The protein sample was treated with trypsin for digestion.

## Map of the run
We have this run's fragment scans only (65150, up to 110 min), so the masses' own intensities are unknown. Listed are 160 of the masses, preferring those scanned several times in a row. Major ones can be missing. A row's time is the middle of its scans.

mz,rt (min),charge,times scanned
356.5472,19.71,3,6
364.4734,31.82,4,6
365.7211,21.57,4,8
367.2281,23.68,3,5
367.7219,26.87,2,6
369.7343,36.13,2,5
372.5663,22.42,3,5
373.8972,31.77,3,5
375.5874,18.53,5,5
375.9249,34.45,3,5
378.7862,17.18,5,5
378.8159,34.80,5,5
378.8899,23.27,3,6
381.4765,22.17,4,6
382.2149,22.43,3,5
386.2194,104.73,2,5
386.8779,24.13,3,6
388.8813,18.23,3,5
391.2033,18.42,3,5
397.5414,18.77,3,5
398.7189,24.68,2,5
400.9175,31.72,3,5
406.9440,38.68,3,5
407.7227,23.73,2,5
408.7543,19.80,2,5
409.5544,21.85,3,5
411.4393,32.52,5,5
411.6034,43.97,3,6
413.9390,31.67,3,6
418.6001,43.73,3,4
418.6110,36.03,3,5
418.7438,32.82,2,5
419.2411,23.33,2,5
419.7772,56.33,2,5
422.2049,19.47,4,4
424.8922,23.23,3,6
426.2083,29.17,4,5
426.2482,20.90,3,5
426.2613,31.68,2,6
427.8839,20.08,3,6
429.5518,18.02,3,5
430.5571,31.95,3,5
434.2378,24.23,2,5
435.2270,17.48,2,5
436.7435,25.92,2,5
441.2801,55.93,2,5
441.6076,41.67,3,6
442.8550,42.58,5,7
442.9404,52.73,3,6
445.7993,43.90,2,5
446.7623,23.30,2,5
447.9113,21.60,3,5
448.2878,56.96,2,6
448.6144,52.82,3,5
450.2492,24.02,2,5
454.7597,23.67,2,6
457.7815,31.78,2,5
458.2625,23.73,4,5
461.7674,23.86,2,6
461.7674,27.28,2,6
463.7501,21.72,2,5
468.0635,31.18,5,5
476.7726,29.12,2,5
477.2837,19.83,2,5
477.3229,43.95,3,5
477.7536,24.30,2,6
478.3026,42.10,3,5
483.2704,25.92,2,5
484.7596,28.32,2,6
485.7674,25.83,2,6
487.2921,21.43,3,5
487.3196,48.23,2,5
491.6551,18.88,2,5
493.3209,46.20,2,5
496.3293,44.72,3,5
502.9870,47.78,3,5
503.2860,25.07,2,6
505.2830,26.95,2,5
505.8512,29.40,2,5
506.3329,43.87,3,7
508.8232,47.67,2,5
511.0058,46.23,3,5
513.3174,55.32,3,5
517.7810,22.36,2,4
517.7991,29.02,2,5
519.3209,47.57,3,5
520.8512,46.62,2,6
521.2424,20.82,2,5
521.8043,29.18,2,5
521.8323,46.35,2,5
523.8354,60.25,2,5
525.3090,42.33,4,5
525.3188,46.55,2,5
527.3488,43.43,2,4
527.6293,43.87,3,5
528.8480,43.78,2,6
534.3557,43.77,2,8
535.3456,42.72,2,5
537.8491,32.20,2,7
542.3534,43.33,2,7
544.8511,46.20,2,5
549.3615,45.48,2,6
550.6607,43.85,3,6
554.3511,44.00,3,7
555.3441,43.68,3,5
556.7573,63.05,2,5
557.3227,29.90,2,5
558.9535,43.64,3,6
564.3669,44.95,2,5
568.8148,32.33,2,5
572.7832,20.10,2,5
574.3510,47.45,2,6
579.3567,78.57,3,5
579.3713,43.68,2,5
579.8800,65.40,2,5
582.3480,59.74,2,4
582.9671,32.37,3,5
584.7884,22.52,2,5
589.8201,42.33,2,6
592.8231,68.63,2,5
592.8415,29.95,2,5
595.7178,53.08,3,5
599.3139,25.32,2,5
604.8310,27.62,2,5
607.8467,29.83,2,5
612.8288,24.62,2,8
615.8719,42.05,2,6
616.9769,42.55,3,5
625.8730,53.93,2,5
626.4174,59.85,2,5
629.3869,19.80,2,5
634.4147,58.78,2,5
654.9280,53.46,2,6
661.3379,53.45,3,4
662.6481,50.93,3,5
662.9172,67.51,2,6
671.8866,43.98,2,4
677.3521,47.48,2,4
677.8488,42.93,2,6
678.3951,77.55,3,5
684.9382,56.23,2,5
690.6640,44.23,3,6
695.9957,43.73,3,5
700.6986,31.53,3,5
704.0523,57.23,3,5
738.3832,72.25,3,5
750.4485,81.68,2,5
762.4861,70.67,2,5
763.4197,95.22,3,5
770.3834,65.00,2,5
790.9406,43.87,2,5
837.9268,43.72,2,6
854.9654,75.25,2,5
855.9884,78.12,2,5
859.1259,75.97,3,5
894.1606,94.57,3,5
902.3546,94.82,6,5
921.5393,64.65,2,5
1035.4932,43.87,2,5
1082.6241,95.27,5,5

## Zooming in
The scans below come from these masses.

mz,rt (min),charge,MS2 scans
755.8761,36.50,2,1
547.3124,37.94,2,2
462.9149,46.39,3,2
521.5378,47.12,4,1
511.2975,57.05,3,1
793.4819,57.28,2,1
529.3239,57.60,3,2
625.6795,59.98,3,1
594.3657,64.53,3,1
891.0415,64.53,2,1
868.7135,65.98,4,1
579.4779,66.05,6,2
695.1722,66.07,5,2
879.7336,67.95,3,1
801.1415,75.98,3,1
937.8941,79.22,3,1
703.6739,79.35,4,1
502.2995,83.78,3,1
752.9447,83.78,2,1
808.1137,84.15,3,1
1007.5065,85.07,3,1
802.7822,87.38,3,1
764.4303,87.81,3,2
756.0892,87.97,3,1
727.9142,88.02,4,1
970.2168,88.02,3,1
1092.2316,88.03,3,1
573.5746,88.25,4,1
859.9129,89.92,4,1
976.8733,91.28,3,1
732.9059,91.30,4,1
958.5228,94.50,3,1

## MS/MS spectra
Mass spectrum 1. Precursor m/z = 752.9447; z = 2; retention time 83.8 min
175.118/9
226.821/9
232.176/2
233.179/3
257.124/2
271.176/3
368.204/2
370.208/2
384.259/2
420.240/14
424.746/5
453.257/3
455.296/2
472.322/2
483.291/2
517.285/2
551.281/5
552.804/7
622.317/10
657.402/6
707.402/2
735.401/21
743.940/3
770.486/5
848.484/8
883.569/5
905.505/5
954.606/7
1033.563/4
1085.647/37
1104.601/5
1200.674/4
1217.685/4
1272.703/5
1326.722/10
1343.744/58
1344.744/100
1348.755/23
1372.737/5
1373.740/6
Fragment assignments: 175.118: y1 +R; 472.322: y4 +ALI; 657.402: y6 +GQ; 770.486: y7 +I; 883.569: y8 +L; 954.606: y9 +A; 1085.647: y10 +M; 420.240: b1 +[TMTpro]-D; 551.281: b2 +M; 622.317: b3 +A; 735.401: b4 +L; 848.484: b5 +I; 905.505: b6 +G; 1033.563: b7 +Q; 1104.601: b8 +A; 1217.685: b9 +L; 271.176: y2-NH3; 384.259: y3-NH3; 455.296: y4-NH3; 707.402: a4; 743.940: precursor-H2O++; 257.124: int(GQA); 370.208: int(IGQA)
Possible peptides:
1. [TMTpro]-DMALIGQALIR: 0.99

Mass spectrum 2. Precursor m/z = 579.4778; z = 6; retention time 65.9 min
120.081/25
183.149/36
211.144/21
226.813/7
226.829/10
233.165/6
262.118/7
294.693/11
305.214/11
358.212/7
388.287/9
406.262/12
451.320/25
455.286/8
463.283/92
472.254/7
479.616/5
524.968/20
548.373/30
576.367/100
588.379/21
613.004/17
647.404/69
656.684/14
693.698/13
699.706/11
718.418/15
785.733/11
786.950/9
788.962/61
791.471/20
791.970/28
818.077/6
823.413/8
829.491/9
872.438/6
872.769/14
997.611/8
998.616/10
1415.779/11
Fragment assignments: 451.320: y1 +K[TMTpro]; 588.379: y2 +H; 294.693: y2++; 718.418: y6++; 786.950: y7++ +H; 524.968: y7+++; 613.004: y9+++ +TY; 656.684: y10+++ +M; 823.413: y14+++; 872.438: y15+++ +F; 406.262: b1 +[TMTpro]-T; 463.283: b2 +G; 576.367: b3 +I; 647.404: b4 +A; 548.373: a3; 183.149: int(PL-CO); 211.144: int(PL); 262.118: int(FN); 358.212: int(PLF); 472.254: int(PLFN); 120.081: F immonium; 305.214: intact tag; 872.769: y15+++ isotope
Possible peptides:
1. [TMTpro]-TGIAPLFNEEQMTYHYDK[TMTpro]HHK[TMTpro]: 0.99

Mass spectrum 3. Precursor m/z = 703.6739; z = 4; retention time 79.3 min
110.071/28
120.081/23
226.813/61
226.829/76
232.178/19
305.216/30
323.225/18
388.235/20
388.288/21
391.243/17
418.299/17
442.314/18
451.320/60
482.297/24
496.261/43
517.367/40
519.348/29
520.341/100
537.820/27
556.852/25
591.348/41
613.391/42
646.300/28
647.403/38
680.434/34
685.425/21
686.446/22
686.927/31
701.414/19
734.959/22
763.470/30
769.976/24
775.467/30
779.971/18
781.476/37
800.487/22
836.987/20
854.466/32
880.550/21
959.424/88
Fragment assignments: 451.320: y1 +K[TMTpro]; 442.314: y2++ +K[TMTpro]; 769.976: y9++; 519.348: b2 +[TMTpro]-TL; 647.403: b3 +Q; 775.467: b4 +Q; 305.216: intact tag
Possible peptides:
1. [TMTpro]-TLQQLNASIAVEGLDAK[TMTpro]K[TMTpro]: 0.90
Probably co-isolated: [TMTpro]-LVYTVTGLPTDNPEMR (3+), giving 517.367: b2; 646.300: y5; 680.434: b3; 781.476: b4; 880.550: b5; 959.424: y8

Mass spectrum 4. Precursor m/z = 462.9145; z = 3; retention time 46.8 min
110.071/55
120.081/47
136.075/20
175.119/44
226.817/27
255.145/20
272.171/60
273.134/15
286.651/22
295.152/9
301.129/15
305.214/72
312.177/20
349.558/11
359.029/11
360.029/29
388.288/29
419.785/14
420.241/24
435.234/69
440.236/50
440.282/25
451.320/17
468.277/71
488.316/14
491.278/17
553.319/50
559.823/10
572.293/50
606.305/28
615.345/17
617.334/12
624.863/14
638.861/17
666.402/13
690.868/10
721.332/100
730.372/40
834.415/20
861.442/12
Fragment assignments: 175.119: y1 +R; 312.177: y2 +H; 440.236: y3 +Q; 553.319: y4 +L; 666.402: y5 +L; 420.241: b1 +[TMTpro]-D; 491.278: b2 +A; 606.305: b3 +D; 721.332: b4 +N[Deamidated]; 834.415: b5 +L; 295.152: y2-NH3; 110.071: H immonium; 305.214: intact tag
Possible peptides:
1. [TMTpro]-DADN[Deamidated]LLQHR: 0.99

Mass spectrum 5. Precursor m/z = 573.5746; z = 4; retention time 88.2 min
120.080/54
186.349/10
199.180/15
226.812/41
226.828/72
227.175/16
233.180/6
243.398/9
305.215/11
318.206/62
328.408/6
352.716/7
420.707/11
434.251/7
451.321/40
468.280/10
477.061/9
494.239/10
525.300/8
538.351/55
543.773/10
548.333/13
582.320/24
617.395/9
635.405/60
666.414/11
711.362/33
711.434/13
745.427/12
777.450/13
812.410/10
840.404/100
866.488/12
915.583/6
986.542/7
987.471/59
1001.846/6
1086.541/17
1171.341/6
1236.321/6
Fragment assignments: 451.321: y1 +K[TMTpro]; 538.351: y2 +S; 635.405: y3 +P; 318.206: y3++; 866.488: y6 +SGS; 468.280: b1 +[TMTpro]-Y; 525.300: b2 +G; 582.320: b3 +G; 711.362: b4 +E; 840.404: b5 +E; 987.471: b6 +F; 1086.541: b7 +V; 617.395: y3-H2O; 352.716: y4-H2O++; 812.410: a5; 199.180: int(LL-CO); 227.175: int(LL); 120.080: F immonium; 305.215: intact tag
Possible peptides:
1. [TMTpro]-YGGEEFVLLLSGSPSK[TMTpro]: 0.99

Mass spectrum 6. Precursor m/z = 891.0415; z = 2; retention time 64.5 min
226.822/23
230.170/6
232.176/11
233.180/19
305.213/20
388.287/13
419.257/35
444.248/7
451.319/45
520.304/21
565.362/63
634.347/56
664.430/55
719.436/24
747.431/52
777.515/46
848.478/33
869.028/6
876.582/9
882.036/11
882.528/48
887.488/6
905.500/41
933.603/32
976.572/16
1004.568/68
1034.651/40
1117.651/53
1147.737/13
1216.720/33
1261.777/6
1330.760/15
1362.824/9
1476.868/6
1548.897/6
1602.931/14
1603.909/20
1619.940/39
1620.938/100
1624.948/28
Fragment assignments: 451.319: y1 +K[TMTpro]; 565.362: y2 +N; 664.430: y3 +V; 777.515: y4 +I; 876.582: y5 +V; 933.603: y6 +G; 1034.651: y7 +T; 1147.737: y8 +I; 1261.777: y9 +N; 1362.824: y10 +T; 419.257: b1 +[TMTpro]-N; 520.304: b2 +T; 634.347: b3 +N; 747.431: b4 +I; 848.478: b5 +T; 905.500: b6 +G; 1004.568: b7 +V; 1117.651: b8 +I; 1216.720: b9 +V; 1330.760: b10 +N; 887.488: b6-H2O; 719.436: a4; 976.572: a7; 882.036: precursor-H2O++; 882.528: precursor-NH3++; 305.213: intact tag
Possible peptides:
1. [TMTpro]-NTNITGVIVNK[TMTpro]: 0.99

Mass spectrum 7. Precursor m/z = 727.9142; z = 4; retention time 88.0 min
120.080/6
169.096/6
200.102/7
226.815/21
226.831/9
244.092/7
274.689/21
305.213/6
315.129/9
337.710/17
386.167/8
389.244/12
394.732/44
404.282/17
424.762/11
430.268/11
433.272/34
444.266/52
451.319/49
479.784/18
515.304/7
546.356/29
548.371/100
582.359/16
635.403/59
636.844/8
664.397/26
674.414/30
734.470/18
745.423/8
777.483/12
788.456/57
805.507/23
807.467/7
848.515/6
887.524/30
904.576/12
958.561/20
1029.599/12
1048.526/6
Fragment assignments: 451.319: y1 +K[TMTpro]; 548.371: y2 +P; 274.689: y2++; 635.403: y3 +S; 734.470: y4 +V; 805.507: y5 +A; 904.576: y6 +V; 433.272: b1 +[TMTpro]-Q; 546.356: b2 +L; 674.414: b3 +Q; 788.456: b4 +N; 887.524: b5 +V; 958.561: b6 +A; 1029.599: b7 +A; 200.102: int(AQ); 244.092: int(QD); 315.129: int(AQD); 386.167: int(AAQD); 120.080: F immonium; 305.213: intact tag
Possible peptides:
1. [TMTpro]-QLQNVAAQDVSAFSQIVAVSPK[TMTpro]: 0.99

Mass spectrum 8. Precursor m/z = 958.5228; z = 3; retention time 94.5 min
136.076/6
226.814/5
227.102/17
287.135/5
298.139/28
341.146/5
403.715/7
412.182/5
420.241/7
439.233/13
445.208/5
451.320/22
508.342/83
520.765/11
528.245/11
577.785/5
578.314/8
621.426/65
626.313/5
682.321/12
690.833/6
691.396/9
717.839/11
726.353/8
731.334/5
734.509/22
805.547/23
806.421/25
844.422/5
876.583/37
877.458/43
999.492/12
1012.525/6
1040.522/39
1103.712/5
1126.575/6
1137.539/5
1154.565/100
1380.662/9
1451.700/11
Fragment assignments: 451.320: y1 +K[TMTpro]; 508.342: y2 +G; 621.426: y3 +I; 734.509: y4 +I; 805.547: y5 +A; 876.583: y6 +A; 1103.712: y8 +NI; 420.241: b1 +[TMTpro]-D; 578.314: b3 +AS; 691.396: b4 +L; 806.421: b5 +D; 877.458: b6 +A; 1040.522: b7 +Y; 1154.565: b8 +N; 1380.662: b10 +PE; 1451.700: b11 +A; 1137.539: b8-NH3; 1012.525: a7; 1126.575: a8; 227.102: int(PE); 287.135: int(TAN); 298.139: int(PEA); 341.146: int(NPE); 412.182: int(NPEA); 445.208: int(PEAF); 136.076: Y immonium
Possible peptides:
1. [TMTpro]-DASLDAYNPEAFTANIAAIIGK[TMTpro]: 0.99

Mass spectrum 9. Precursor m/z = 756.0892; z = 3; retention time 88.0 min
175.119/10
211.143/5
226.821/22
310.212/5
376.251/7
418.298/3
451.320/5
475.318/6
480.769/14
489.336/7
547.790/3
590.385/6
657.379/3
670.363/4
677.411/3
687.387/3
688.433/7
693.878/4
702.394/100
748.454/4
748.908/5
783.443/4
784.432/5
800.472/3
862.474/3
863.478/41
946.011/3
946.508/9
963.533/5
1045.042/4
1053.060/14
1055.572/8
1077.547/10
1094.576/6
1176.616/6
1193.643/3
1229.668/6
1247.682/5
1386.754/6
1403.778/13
Fragment assignments: 175.119: y1 +R; 687.387: y5; 800.472: y6 +L; 963.533: y7 +Y; 1094.576: y8 +M; 547.790: y8++; 1193.643: y9 +V; 1403.778: y11 +PL; 702.394: y11++; 946.011: y16++; 376.251: b1 +[TMTpro]-A; 489.336: b2 +L; 590.385: b3 +T; 677.411: b4 +S; 748.454: b5 +A; 863.478: b6 +D; 670.363: y5-NH3; 783.443: y6-NH3; 946.508: y7-NH3; 1077.547: y8-NH3; 1176.616: y9-NH3; 1386.754: y11-NH3; 693.878: y11-NH3++; 211.143: int(PL); 310.212: int(PLV)
Possible peptides:
1. [TMTpro]-ALTSADPLVMYLNEIRR: 0.99

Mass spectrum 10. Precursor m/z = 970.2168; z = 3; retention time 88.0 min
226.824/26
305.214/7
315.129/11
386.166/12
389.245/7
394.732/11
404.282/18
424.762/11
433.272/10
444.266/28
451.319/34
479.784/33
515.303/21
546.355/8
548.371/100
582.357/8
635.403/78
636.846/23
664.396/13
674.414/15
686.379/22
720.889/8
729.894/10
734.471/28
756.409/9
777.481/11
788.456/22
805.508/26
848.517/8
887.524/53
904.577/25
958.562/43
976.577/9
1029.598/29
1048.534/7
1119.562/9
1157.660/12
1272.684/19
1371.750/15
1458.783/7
Same neutral mass as scan 7, in a different charge state and at about the same time. Shared peaks include that scan's b6, b7, y1, y2, y3, y4, y5 and y6.
Fragment assignments: 451.319: y1 +K[TMTpro]; 548.371: y2 +P; 635.403: y3 +S; 734.471: y4 +V; 805.508: y5 +A; 904.577: y6 +V; 433.272: b1 +[TMTpro]-Q; 546.355: b2 +L; 674.414: b3 +Q; 788.456: b4 +N; 887.524: b5 +V; 958.562: b6 +A; 1029.598: b7 +A; 1157.660: b8 +Q; 1272.684: b9 +D; 1371.750: b10 +V; 1458.783: b11 +S; 315.129: int(AQD); 386.166: int(AAQD); 305.214: intact tag
Possible peptides:
1. [TMTpro]-QLQNVAAQDVSAFSQIVAVSPK[TMTpro]: 0.99
Probably co-isolated: [TMTpro]-VPYIAQVM[Oxidation]NDAPAVASTDYMK[TMTpro] (3+), giving 582.357: y2; 664.396: b3; 777.481: b4; 848.517: b5; 976.577: b6; 1048.534: y6; 1119.562: y7

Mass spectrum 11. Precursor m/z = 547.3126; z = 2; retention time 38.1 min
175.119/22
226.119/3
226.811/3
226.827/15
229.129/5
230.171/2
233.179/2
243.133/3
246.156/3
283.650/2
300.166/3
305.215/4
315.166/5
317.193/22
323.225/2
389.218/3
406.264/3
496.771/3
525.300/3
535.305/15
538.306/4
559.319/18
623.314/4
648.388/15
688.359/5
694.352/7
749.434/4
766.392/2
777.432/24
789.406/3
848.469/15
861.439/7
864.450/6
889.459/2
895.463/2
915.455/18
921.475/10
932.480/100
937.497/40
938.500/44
Fragment assignments: 175.119: y1 +R; 246.156: y2 +A; 317.193: y3 +A; 559.319: y5 +LE; 688.359: y6 +E; 406.264: b1 +[TMTpro]-T; 535.305: b2 +E; 648.388: b3 +L; 777.432: b4 +E; 848.469: b5 +A; 229.129: y2-NH3; 300.166: y3-NH3; 749.434: a4; 538.306: precursor-H2O++; 305.215: intact tag
Possible peptides:
1. [TMTpro]-TELEAAR: 0.99

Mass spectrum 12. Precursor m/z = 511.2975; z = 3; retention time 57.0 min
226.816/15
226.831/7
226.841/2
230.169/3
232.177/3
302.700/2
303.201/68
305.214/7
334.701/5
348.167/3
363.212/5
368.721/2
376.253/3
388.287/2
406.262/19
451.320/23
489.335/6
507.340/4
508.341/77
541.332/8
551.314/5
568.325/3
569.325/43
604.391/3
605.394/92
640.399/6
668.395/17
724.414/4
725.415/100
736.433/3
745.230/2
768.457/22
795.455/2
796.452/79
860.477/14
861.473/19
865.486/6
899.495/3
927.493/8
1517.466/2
Fragment assignments: 451.320: y1 +K[TMTpro]; 508.341: y2 +G; 605.394: y3 +P; 303.201: y3++; 736.433: y4 +M; 368.721: y4++; 406.262: b1 +[TMTpro]-T; 569.325: b2 +Y; 668.395: b3 +V; 725.415: b4 +G; 796.452: b5 +A; 927.493: b6 +M; 551.314: b2-H2O; 541.332: a2; 640.399: a3; 768.457: a5; 899.495: a6; 305.214: intact tag
Possible peptides:
1. [TMTpro]-TYVGAMPGK[TMTpro]: 0.99

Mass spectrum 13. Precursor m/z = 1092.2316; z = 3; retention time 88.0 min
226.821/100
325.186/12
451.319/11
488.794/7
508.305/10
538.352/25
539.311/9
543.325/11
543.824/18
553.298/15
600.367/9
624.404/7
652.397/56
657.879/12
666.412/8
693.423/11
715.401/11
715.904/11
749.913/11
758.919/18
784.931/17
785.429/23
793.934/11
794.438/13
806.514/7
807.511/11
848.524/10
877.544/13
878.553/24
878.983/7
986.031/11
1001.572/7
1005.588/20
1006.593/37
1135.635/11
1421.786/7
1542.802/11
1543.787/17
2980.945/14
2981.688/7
Fragment assignments: 1001.572: y9; 1542.802: y14; 539.311: b2 +[TMTpro]-SF; 652.397: b3 +I; 848.524: b5 +PV; 1421.786: b10-NH3; 624.404: a3
Possible peptides:
1. [TMTpro]-SFIPVQLDYAM[Oxidation]FPDNNTSSANQIILR: 0.45
2. [TMTpro]-SFIPVQLDYAM[Oxidation]FPDNNTSSANQIIIR: 0.15
Leucine and isoleucine cannot be told apart here.
Probably co-isolated: [TMTpro]-LGFAIAHALDNSAPAVDGIEPELQSK[TMTpro] (3+), giving 451.319: y1; 538.352: y2; 666.412: y3; 693.423: b4; 877.544: b6; 1005.588: y6

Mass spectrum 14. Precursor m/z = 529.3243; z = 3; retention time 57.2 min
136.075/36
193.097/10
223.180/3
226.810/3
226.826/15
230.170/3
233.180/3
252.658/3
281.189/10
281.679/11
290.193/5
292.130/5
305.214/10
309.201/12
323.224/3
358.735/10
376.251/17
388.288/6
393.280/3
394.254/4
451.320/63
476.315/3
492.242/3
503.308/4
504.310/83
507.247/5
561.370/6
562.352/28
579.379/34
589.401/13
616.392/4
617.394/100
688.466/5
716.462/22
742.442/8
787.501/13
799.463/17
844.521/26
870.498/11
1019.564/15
Fragment assignments: 451.320: y1 +K[TMTpro]; 579.379: y2 +Q; 290.193: y2++; 742.442: y3 +Y; 799.463: y4 +G; 870.498: y5 +A; 376.251: b1 +[TMTpro]-A; 504.310: b2 +Q; 617.394: b3 +L; 716.462: b4 +V; 787.501: b5 +A; 844.521: b6 +G; 561.370: y2-H2O; 562.352: y2-NH3; 281.679: y2-NH3++; 476.315: a2; 589.401: a3; 688.466: a4; 292.130: int(YQ); 136.075: Y immonium; 305.214: intact tag
Possible peptides:
1. [TMTpro]-AQLVAGYQK[TMTpro]: 0.99

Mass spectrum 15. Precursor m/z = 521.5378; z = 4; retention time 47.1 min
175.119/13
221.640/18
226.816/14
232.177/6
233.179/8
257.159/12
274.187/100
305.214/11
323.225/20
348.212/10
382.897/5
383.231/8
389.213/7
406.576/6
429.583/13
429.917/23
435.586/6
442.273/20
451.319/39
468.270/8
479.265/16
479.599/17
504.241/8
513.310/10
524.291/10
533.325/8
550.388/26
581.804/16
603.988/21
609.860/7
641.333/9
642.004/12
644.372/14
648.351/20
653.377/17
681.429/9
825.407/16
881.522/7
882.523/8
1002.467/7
Fragment assignments: 175.119: y1 +R; 274.187: y2 +V; 389.213: y3 +D; 504.241: y4 +D; 479.265: y9+++; 533.325: b2 +[TMTpro]-LD; 648.351: b3 +D; 603.988: b10+++; 257.159: y2-NH3; 305.214: intact tag; 479.599: y9+++ isotope
Possible peptides:
1. [TMTpro]-LDDDRIK[TMTpro]DDDVR: 0.99

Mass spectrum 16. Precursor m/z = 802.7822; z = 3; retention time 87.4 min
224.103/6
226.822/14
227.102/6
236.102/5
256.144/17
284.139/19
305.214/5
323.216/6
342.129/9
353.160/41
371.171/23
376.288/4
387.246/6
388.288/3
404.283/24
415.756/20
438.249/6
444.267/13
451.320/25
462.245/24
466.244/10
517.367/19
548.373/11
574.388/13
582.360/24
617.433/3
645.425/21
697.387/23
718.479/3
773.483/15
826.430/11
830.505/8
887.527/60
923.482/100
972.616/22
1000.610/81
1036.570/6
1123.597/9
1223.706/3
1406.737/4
Fragment assignments: 451.320: y1 +K[TMTpro]; 582.360: y2 +M; 697.387: y3 +D; 826.430: y4 +E; 923.482: y5 +P; 462.245: y5++; 1036.570: y6 +L; 1123.597: y7 +S; 1406.737: y9 +PW; 404.283: b1 +[TMTpro]-V; 517.367: b2 +I; 574.388: b3 +G; 645.425: b4 +A; 773.483: b5 +Q; 830.505: b6 +G; 887.527: b7 +G; 1000.610: b8 +L; 376.288: a1; 617.433: a4; 972.616: a8; 227.102: int(PE); 256.144: int(PW-CO); 284.139: int(PW); 342.129: int(PED); 353.160: int(PWS-H2O); 371.171: int(PWS); 305.214: intact tag
Possible peptides:
1. [TMTpro]-VIGAQGGLPWSLPEDMK[TMTpro]: 0.99

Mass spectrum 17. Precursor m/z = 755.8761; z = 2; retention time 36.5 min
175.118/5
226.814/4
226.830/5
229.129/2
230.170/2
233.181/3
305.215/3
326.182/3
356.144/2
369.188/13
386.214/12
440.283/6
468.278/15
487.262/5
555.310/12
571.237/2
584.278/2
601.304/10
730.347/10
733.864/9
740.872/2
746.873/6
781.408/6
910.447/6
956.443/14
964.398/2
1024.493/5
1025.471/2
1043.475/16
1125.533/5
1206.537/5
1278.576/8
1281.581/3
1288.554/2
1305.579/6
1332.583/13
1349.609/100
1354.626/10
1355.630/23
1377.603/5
Fragment assignments: 175.118: y1 +R; 386.214: y4 +PGG; 487.262: y5 +T; 601.304: y6 +N; 730.347: y7 +E; 956.443: y9 +PE; 1043.475: y10 +S; 468.278: b1 +[TMTpro]-Y; 555.310: b2 +S; 781.408: b4 +PE; 910.447: b5 +E; 1024.493: b6 +N; 1125.533: b7 +T; 369.188: y4-NH3; 584.278: y6-NH3; 1025.471: y10-H2O; 440.283: a1; 746.873: precursor-H2O++; 356.144: int(PEE); 571.237: int(PEENT); 305.215: intact tag
Possible peptides:
1. [TMTpro]-YSPEENTPGGR: 0.99

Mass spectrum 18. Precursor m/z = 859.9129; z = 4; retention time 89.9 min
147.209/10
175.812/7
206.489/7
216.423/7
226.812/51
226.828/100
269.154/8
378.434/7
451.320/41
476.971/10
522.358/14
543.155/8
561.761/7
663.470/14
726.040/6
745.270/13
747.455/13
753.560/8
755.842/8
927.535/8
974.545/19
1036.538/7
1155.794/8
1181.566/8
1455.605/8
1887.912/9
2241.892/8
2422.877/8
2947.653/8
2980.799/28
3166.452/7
Fragment assignments: none made
Possible peptides: not identified

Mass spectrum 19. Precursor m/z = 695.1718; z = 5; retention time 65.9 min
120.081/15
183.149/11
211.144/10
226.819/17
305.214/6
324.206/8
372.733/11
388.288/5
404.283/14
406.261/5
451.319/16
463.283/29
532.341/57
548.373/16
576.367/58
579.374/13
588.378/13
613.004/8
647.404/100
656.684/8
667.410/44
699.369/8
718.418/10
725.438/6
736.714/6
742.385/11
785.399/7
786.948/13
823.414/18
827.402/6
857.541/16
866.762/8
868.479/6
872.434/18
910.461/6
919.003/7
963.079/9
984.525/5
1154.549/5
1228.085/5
The same neutral mass as scan 2, in a different charge state and at about the same time. Recurring here: that scan's y1, y2, y6++, y7++, y9+++, y10+++, y14+++ and y15+++.
Fragment assignments: 451.319: y1 +K[TMTpro]; 588.378: y2 +H; 725.438: y3 +H; 579.374: y4++ +K[TMTpro]; 718.418: y6++ +YD; 786.948: y7++ +H; 868.479: y8++ +Y; 919.003: y9++ +T; 613.004: y9+++; 984.525: y10++ +M; 656.684: y10+++; 699.369: y11+++ +Q; 742.385: y12+++ +E; 785.399: y13+++ +E; 823.414: y14+++ +N; 872.434: y15+++ +F; 406.261: b1 +[TMTpro]-T; 463.283: b2 +G; 576.367: b3 +I; 647.404: b4 +A; 857.541: b6 +PL; 548.373: a3; 183.149: int(PL-CO); 211.144: int(PL); 120.081: F immonium; 305.214: intact tag
Possible peptides:
1. [TMTpro]-TGIAPLFNEEQMTYHYDK[TMTpro]HHK[TMTpro]: 0.99

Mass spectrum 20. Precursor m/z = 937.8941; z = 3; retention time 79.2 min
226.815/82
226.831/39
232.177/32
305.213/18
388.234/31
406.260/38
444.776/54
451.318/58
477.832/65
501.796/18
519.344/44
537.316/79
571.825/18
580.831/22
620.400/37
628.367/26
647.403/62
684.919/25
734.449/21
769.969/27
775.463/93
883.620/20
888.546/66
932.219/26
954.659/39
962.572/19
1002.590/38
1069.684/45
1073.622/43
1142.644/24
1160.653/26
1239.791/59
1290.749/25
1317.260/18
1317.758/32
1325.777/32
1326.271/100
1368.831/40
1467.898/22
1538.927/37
The same neutral mass as scan 3, at another charge and at about the same time. Shared peaks include that scan's b2, b3, b4, y1 and y9++.
Fragment assignments: 451.318: y1 +K[TMTpro]; 883.620: y2 +K[TMTpro]; 954.659: y3 +A; 477.832: y3++; 1069.684: y4 +D; 1239.791: y6 +GL; 620.400: y6++; 1368.831: y7 +E; 684.919: y7++; 1467.898: y8 +V; 734.449: y8++; 1538.927: y9 +A; 769.969: y9++; 962.572: y13++; 406.260: b1 +[TMTpro]-T; 519.344: b2 +L; 647.403: b3 +Q; 775.463: b4 +Q; 888.546: b5 +L; 1002.590: b6 +N; 1073.622: b7 +A; 1160.653: b8 +S; 1142.644: b8-H2O; 932.219: precursor-NH3+++; 305.213: intact tag
Possible peptides:
1. [TMTpro]-TLQQLNASIAVEGLDAK[TMTpro]K[TMTpro]: 0.99

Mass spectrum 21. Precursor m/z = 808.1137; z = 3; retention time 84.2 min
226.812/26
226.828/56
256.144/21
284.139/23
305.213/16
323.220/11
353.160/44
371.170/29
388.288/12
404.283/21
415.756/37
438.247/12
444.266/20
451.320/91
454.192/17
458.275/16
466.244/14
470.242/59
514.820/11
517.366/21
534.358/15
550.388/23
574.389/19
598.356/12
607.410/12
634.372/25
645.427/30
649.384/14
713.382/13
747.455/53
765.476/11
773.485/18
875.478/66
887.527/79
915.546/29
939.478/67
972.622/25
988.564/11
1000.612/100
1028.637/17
Compared with scan 16, the neutral mass is about 15.99 Da heavier. Shared peaks include that scan's b1, b2, b3, b4, b5, b7, b8 and y1. Shifted by that mass, divided by the ion's charge: scan 16's y2 to 598.356, y3 to 713.382, y5 to 939.478, y5++ to 470.242.
Fragment assignments: 451.320: y1 +K[TMTpro]; 598.356: y2 +M[Oxidation]; 713.382: y3 +D; 939.478: y5 +PE; 470.242: y5++; 404.283: b1 +[TMTpro]-V; 517.366: b2 +I; 574.389: b3 +G; 645.427: b4 +A; 773.485: b5 +Q; 887.527: b7 +GG; 1000.612: b8 +L; 534.358: y2-CH4SO; 649.384: y3-CH4SO; 875.478: y5-CH4SO; 438.247: y5-CH4SO++; 988.564: y6-CH4SO; 972.622: a8; 256.144: int(PW-CO); 284.139: int(PW); 353.160: int(PWS-H2O); 371.170: int(PWS); 305.213: intact tag
Possible peptides:
1. [TMTpro]-VIGAQGGLPWSLPEDM[Oxidation]K[TMTpro]: 0.99

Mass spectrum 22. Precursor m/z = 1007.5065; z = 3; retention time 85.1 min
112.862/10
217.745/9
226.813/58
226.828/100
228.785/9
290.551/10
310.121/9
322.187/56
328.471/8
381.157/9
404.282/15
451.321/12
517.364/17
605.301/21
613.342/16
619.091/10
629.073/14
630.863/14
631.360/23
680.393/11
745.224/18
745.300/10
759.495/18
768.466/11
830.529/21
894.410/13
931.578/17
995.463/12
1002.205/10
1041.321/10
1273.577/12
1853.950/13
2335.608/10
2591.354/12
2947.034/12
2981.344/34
Fragment assignments: 322.187: y2 +FR; 605.301: y5 +PAD; 894.410: y8 +GMT; 995.463: y9 +T; 404.282: b1 +[TMTpro]-V; 517.364: b2 +L; 759.495: b4 +IE; 830.529: b5 +A; 931.578: b6 +T
Possible peptides:
1. [TMTpro]-VLIEATSNQVNQFGGYTGMTPADFR: 0.90

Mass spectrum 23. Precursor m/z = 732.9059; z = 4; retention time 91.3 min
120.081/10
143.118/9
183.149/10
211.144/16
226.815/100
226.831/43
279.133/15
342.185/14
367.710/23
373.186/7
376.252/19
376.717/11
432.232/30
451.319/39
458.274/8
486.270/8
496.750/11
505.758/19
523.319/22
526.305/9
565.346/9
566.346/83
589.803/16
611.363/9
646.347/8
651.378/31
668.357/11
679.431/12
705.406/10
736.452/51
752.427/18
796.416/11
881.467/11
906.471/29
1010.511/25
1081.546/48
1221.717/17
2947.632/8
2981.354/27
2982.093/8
Fragment assignments: 451.319: y1 +K[TMTpro]; 566.346: y2 +D; 679.431: y3 +I; 736.452: y4 +G; 1221.717: y9; 611.363: y9++; 376.252: b1 +[TMTpro]-A; 523.319: b2 +F; 651.378: b3 +Q; 752.427: b4 +T; 881.467: b5 +E; 1010.511: b6 +E; 1081.546: b7 +A; 183.149: int(PL-CO); 211.144: int(PL); 342.185: int(PLM); 373.186: int(PAFG); 486.270: int(PAFGL); 526.305: int(PLMIA); 120.081: F immonium
Possible peptides:
1. [TMTpro]-AFQTEEAPLMIATPAFGLGIDK[TMTpro]: 0.99

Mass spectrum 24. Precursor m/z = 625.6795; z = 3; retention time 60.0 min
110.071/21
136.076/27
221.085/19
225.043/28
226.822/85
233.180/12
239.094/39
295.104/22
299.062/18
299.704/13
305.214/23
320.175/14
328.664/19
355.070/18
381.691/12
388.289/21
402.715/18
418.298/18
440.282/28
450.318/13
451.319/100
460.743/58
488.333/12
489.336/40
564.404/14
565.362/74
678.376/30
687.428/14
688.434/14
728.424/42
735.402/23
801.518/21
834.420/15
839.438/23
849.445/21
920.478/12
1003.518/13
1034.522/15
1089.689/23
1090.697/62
Fragment assignments: 451.319: y1 +K[TMTpro]; 565.362: y2 +N; 728.424: y3 +Y; 678.376: b3 +[TMTpro]-Q[Ammonia-loss]VY; 735.402: b4 +G; 849.445: b5 +N; 920.478: b6 +A; 1034.522: b7 +N; 136.076: Y immonium; 305.214: intact tag
Possible peptides:
1. [TMTpro]-Q[Ammonia-loss]VYGNANLYNK[TMTpro]: 0.70

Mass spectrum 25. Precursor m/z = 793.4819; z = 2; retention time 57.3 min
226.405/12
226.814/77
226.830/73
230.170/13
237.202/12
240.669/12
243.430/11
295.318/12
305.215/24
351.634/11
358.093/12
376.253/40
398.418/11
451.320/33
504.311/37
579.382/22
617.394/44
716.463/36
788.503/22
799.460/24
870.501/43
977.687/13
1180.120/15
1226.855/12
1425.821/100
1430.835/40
Same neutral mass as scan 14, in a different charge state and at about the same time. The peaks in common include scan 14's b1, b2, b3, b4, y1, y2, y4 and y5.
Fragment assignments: 451.320: y1 +K[TMTpro]; 579.382: y2 +Q; 799.460: y4 +GY; 870.501: y5 +A; 376.253: b1 +[TMTpro]-A; 504.311: b2 +Q; 617.394: b3 +L; 716.463: b4 +V; 305.215: intact tag
Possible peptides:
1. [TMTpro]-AQLVAGYQK[TMTpro]: 0.99

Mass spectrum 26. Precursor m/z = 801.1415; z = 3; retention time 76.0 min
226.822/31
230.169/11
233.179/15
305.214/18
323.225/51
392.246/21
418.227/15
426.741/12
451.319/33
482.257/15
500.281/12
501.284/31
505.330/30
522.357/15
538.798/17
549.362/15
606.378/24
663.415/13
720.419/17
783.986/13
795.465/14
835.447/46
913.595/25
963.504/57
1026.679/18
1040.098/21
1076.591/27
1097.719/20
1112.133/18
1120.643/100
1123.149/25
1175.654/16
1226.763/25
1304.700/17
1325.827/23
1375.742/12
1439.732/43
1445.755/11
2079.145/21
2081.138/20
Fragment assignments: none made
Possible peptides: none found

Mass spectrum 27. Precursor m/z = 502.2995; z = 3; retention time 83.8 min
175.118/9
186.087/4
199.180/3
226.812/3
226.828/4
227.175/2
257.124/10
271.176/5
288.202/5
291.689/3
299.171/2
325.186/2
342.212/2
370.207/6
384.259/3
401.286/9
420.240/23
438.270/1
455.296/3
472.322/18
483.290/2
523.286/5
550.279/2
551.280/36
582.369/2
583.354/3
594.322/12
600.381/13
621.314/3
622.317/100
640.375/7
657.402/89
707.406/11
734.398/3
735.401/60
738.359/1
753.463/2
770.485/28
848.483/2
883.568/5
Same neutral mass as scan 1, at another charge and at about the same time. Shared peaks include that scan's b3, b4, b5, y1, y4, y6, y7 and y8.
Fragment assignments: 175.118: y1 +R; 288.202: y2 +I; 401.286: y3 +L; 472.322: y4 +A; 600.381: y5 +Q; 657.402: y6 +G; 770.485: y7 +I; 883.568: y8 +L; 420.240: b1 +[TMTpro]-D; 551.280: b2 +M; 622.317: b3 +A; 735.401: b4 +L; 848.483: b5 +I; 271.176: y2-NH3; 384.259: y3-NH3; 455.296: y4-NH3; 583.354: y5-NH3; 640.375: y6-NH3; 753.463: y7-NH3; 523.286: a2; 594.322: a3; 707.406: a4; 186.087: int(GQ); 199.180: int(LI-CO); 227.175: int(LI); 257.124: int(GQA); 299.171: int(IGQ); 370.207: int(IGQA)
Possible peptides:
1. [TMTpro]-DMALIGQALIR: 0.99

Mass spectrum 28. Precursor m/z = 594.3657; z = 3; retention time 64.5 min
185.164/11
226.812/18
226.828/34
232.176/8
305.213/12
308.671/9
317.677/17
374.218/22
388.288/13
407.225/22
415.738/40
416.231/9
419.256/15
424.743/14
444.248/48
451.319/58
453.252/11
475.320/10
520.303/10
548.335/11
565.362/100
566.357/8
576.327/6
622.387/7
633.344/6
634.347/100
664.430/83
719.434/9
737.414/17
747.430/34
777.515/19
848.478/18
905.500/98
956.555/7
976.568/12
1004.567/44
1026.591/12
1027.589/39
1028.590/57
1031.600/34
Same neutral mass as scan 6, in a different charge state and at about the same time. Shared peaks include scan 6's b4, b5, b6, b7, y1, y2, y3 and y4.
Fragment assignments: 451.319: y1 +K[TMTpro]; 565.362: y2 +N; 664.430: y3 +V; 777.515: y4 +I; 419.256: b1 +[TMTpro]-N; 520.303: b2 +T; 634.347: b3 +N; 747.430: b4 +I; 848.478: b5 +T; 905.500: b6 +G; 1004.567: b7 +V; 548.335: y2-NH3; 622.387: y9-H2O++; 719.434: a4; 976.568: a7; 305.213: intact tag
Possible peptides:
1. [TMTpro]-NTNITGVIVNK[TMTpro]: 0.99

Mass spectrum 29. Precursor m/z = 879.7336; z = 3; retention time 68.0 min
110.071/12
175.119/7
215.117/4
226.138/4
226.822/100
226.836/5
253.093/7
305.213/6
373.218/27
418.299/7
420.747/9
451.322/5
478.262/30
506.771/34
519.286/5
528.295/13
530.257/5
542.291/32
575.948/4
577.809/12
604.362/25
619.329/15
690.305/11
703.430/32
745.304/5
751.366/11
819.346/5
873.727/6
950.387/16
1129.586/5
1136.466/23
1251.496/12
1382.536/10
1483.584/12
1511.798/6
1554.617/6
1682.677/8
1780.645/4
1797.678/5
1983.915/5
Fragment assignments: 175.119: y1 +R; 690.305: y5; 819.346: y6 +E; 950.387: y7 +M; 1136.466: y8 +W; 1251.496: y9 +D; 1382.536: y10 +M; 1483.584: y11 +T; 1554.617: y12 +A; 1682.677: y14 +GA; 418.299: b1 +[TMTpro]-I; 604.362: b3 +GE; 703.430: b4 +V; 420.747: b5++ +H; 478.262: b6++ +D; 506.771: b7++ +G; 542.291: b8++ +A; 577.809: b9++ +A; 751.366: b12++ +TMD; 619.329: b10-H2O++; 873.727: precursor-H2O+++; 253.093: int(HD); 110.071: H immonium; 305.213: intact tag
Possible peptides:
1. [TMTpro]-IGEVHDGAATMDWMEQEQ[Deamidated]ER: 0.50
2. [TMTpro]-IGEVHDGAATMDWMEQ[Deamidated]EQER: 0.45
These differ only in where the modification sits.

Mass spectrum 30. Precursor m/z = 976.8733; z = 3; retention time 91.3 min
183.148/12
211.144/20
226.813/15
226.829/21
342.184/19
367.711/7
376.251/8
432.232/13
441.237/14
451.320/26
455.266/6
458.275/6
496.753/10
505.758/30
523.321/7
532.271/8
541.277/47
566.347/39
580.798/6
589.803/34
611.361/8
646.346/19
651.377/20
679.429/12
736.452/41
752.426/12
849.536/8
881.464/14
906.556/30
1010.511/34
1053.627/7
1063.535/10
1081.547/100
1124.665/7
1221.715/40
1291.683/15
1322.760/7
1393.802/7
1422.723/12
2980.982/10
Same neutral mass as scan 23, at another charge and at about the same time. The peaks in common include that scan's b6, b7, y1, y2, y3, y4, y9 and y9++.
Fragment assignments: 451.320: y1 +K[TMTpro]; 566.347: y2 +D; 679.429: y3 +I; 736.452: y4 +G; 849.536: y5 +L; 906.556: y6 +G; 1053.627: y7 +F; 1124.665: y8 +A; 1221.715: y9 +P; 611.361: y9++; 1322.760: y10 +T; 1393.802: y11 +A; 376.251: b1 +[TMTpro]-A; 523.321: b2 +F; 651.377: b3 +Q; 752.426: b4 +T; 881.464: b5 +E; 1010.511: b6 +E; 1081.547: b7 +A; 1291.683: b9 +PL; 1422.723: b10 +M; 1063.535: b7-H2O; 183.148: int(PL-CO); 211.144: int(PL); 342.184: int(PLM); 455.266: int(PLMI)
Possible peptides:
1. [TMTpro]-AFQTEEAPLMIATPAFGLGIDK[TMTpro]: 0.99

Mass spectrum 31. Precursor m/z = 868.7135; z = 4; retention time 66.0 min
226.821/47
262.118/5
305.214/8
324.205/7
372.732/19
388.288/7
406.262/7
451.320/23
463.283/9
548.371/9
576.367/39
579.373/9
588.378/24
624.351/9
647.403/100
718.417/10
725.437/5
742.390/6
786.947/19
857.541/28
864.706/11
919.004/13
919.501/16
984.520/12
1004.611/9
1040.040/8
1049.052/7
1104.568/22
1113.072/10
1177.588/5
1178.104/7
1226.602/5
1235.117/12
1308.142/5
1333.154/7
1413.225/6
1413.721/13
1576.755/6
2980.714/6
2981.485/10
Same neutral mass as scan 2, in a different charge state and at about the same time. The peaks in common include scan 2's b1, b2, b3, b4, y1, y2, y6++ and y7++.
Fragment assignments: 451.320: y1 +K[TMTpro]; 588.378: y2 +H; 725.437: y3 +H; 579.373: y4++ +K[TMTpro]; 718.417: y6++ +YD; 786.947: y7++ +H; 919.004: y9++ +TY; 984.520: y10++ +M; 1113.072: y12++ +EQ; 742.390: y12+++; 1177.588: y13++ +E; 1308.142: y15++ +FN; 1413.225: y17++ +PL; 406.262: b1 +[TMTpro]-T; 463.283: b2 +G; 576.367: b3 +I; 647.403: b4 +A; 857.541: b6 +PL; 1004.611: b7 +F; 1040.040: y11-NH3++; 1104.568: y12-NH3++; 548.371: a3; 262.118: int(FN); 305.214: intact tag; 919.501: y9++ isotope; 1413.721: y17++ isotope
Possible peptides:
1. [TMTpro]-TGIAPLFNEEQMTYHYDK[TMTpro]HHK[TMTpro]: 0.99

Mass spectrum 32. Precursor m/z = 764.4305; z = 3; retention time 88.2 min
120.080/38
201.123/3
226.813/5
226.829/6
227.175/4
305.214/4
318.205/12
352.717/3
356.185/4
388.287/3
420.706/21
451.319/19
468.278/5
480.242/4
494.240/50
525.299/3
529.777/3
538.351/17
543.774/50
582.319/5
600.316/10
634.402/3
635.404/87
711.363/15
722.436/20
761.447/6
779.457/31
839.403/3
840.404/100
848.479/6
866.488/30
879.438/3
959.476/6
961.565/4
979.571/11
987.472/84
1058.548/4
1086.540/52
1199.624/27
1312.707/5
Same neutral mass as scan 5, at another charge and at about the same time. Recurring here: that scan's b5, b6, b7, y1, y2, y3, y3++ and y6.
Fragment assignments: 451.319: y1 +K[TMTpro]; 538.351: y2 +S; 635.404: y3 +P; 318.205: y3++; 722.436: y4 +S; 779.457: y5 +G; 866.488: y6 +S; 979.571: y7 +L; 468.278: b1 +[TMTpro]-Y; 525.299: b2 +G; 582.319: b3 +G; 711.363: b4 +E; 840.404: b5 +E; 987.472: b6 +F; 1086.540: b7 +V; 1199.624: b8 +L; 1312.707: b9 +L; 352.717: y4-H2O++; 761.447: y5-H2O; 848.479: y6-H2O; 961.565: y7-H2O; 959.476: a6; 1058.548: a7; 201.123: int(LS); 227.175: int(LL); 120.080: F immonium; 305.214: intact tag
Possible peptides:
1. [TMTpro]-YGGEEFVLLLSGSPSK[TMTpro]: 0.99

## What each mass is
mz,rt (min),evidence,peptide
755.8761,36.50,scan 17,[TMTpro]-YSPEENTPGGR
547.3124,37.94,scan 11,[TMTpro]-TELEAAR
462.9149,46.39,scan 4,[TMTpro]-DADN[Deamidated]LLQHR
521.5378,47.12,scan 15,[TMTpro]-LDDDRIK[TMTpro]DDDVR
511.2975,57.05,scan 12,[TMTpro]-TYVGAMPGK[TMTpro]
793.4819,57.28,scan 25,[TMTpro]-AQLVAGYQK[TMTpro]
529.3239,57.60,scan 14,[TMTpro]-AQLVAGYQK[TMTpro]
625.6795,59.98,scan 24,[TMTpro]-Q[Ammonia-loss]VYGNANLYNK[TMTpro] (uncertain)
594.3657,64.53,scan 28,[TMTpro]-NTNITGVIVNK[TMTpro]
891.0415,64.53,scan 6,[TMTpro]-NTNITGVIVNK[TMTpro]
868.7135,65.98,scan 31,[TMTpro]-TGIAPLFNEEQMTYHYDK[TMTpro]HHK[TMTpro]
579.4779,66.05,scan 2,[TMTpro]-TGIAPLFNEEQMTYHYDK[TMTpro]HHK[TMTpro]
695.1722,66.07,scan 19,[TMTpro]-TGIAPLFNEEQMTYHYDK[TMTpro]HHK[TMTpro]
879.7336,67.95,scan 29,[TMTpro]-IGEVHDGAATMDWMEQEQ[Deamidated]ER (site uncertain)
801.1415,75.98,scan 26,unknown
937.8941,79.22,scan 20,[TMTpro]-TLQQLNASIAVEGLDAK[TMTpro]K[TMTpro]
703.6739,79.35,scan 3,[TMTpro]-TLQQLNASIAVEGLDAK[TMTpro]K[TMTpro]
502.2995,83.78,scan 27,[TMTpro]-DMALIGQALIR
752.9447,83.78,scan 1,[TMTpro]-DMALIGQALIR
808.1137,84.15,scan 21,[TMTpro]-VIGAQGGLPWSLPEDM[Oxidation]K[TMTpro]
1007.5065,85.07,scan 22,[TMTpro]-VLIEATSNQVNQFGGYTGMTPADFR
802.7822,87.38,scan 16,[TMTpro]-VIGAQGGLPWSLPEDMK[TMTpro]
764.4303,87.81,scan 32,[TMTpro]-YGGEEFVLLLSGSPSK[TMTpro]
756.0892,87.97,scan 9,[TMTpro]-ALTSADPLVMYLNEIRR
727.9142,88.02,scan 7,[TMTpro]-QLQNVAAQDVSAFSQIVAVSPK[TMTpro]
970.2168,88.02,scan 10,[TMTpro]-QLQNVAAQDVSAFSQIVAVSPK[TMTpro]
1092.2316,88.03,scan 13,[TMTpro]-SFIPVQLDYAM[Oxidation]FPDNNTSSANQIILR (only a guess)
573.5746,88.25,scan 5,[TMTpro]-YGGEEFVLLLSGSPSK[TMTpro]
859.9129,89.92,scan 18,unknown
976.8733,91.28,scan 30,[TMTpro]-AFQTEEAPLMIATPAFGLGIDK[TMTpro]
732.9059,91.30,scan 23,[TMTpro]-AFQTEEAPLMIATPAFGLGIDK[TMTpro]
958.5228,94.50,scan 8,[TMTpro]-DASLDAYNPEAFTANIAAIIGK[TMTpro]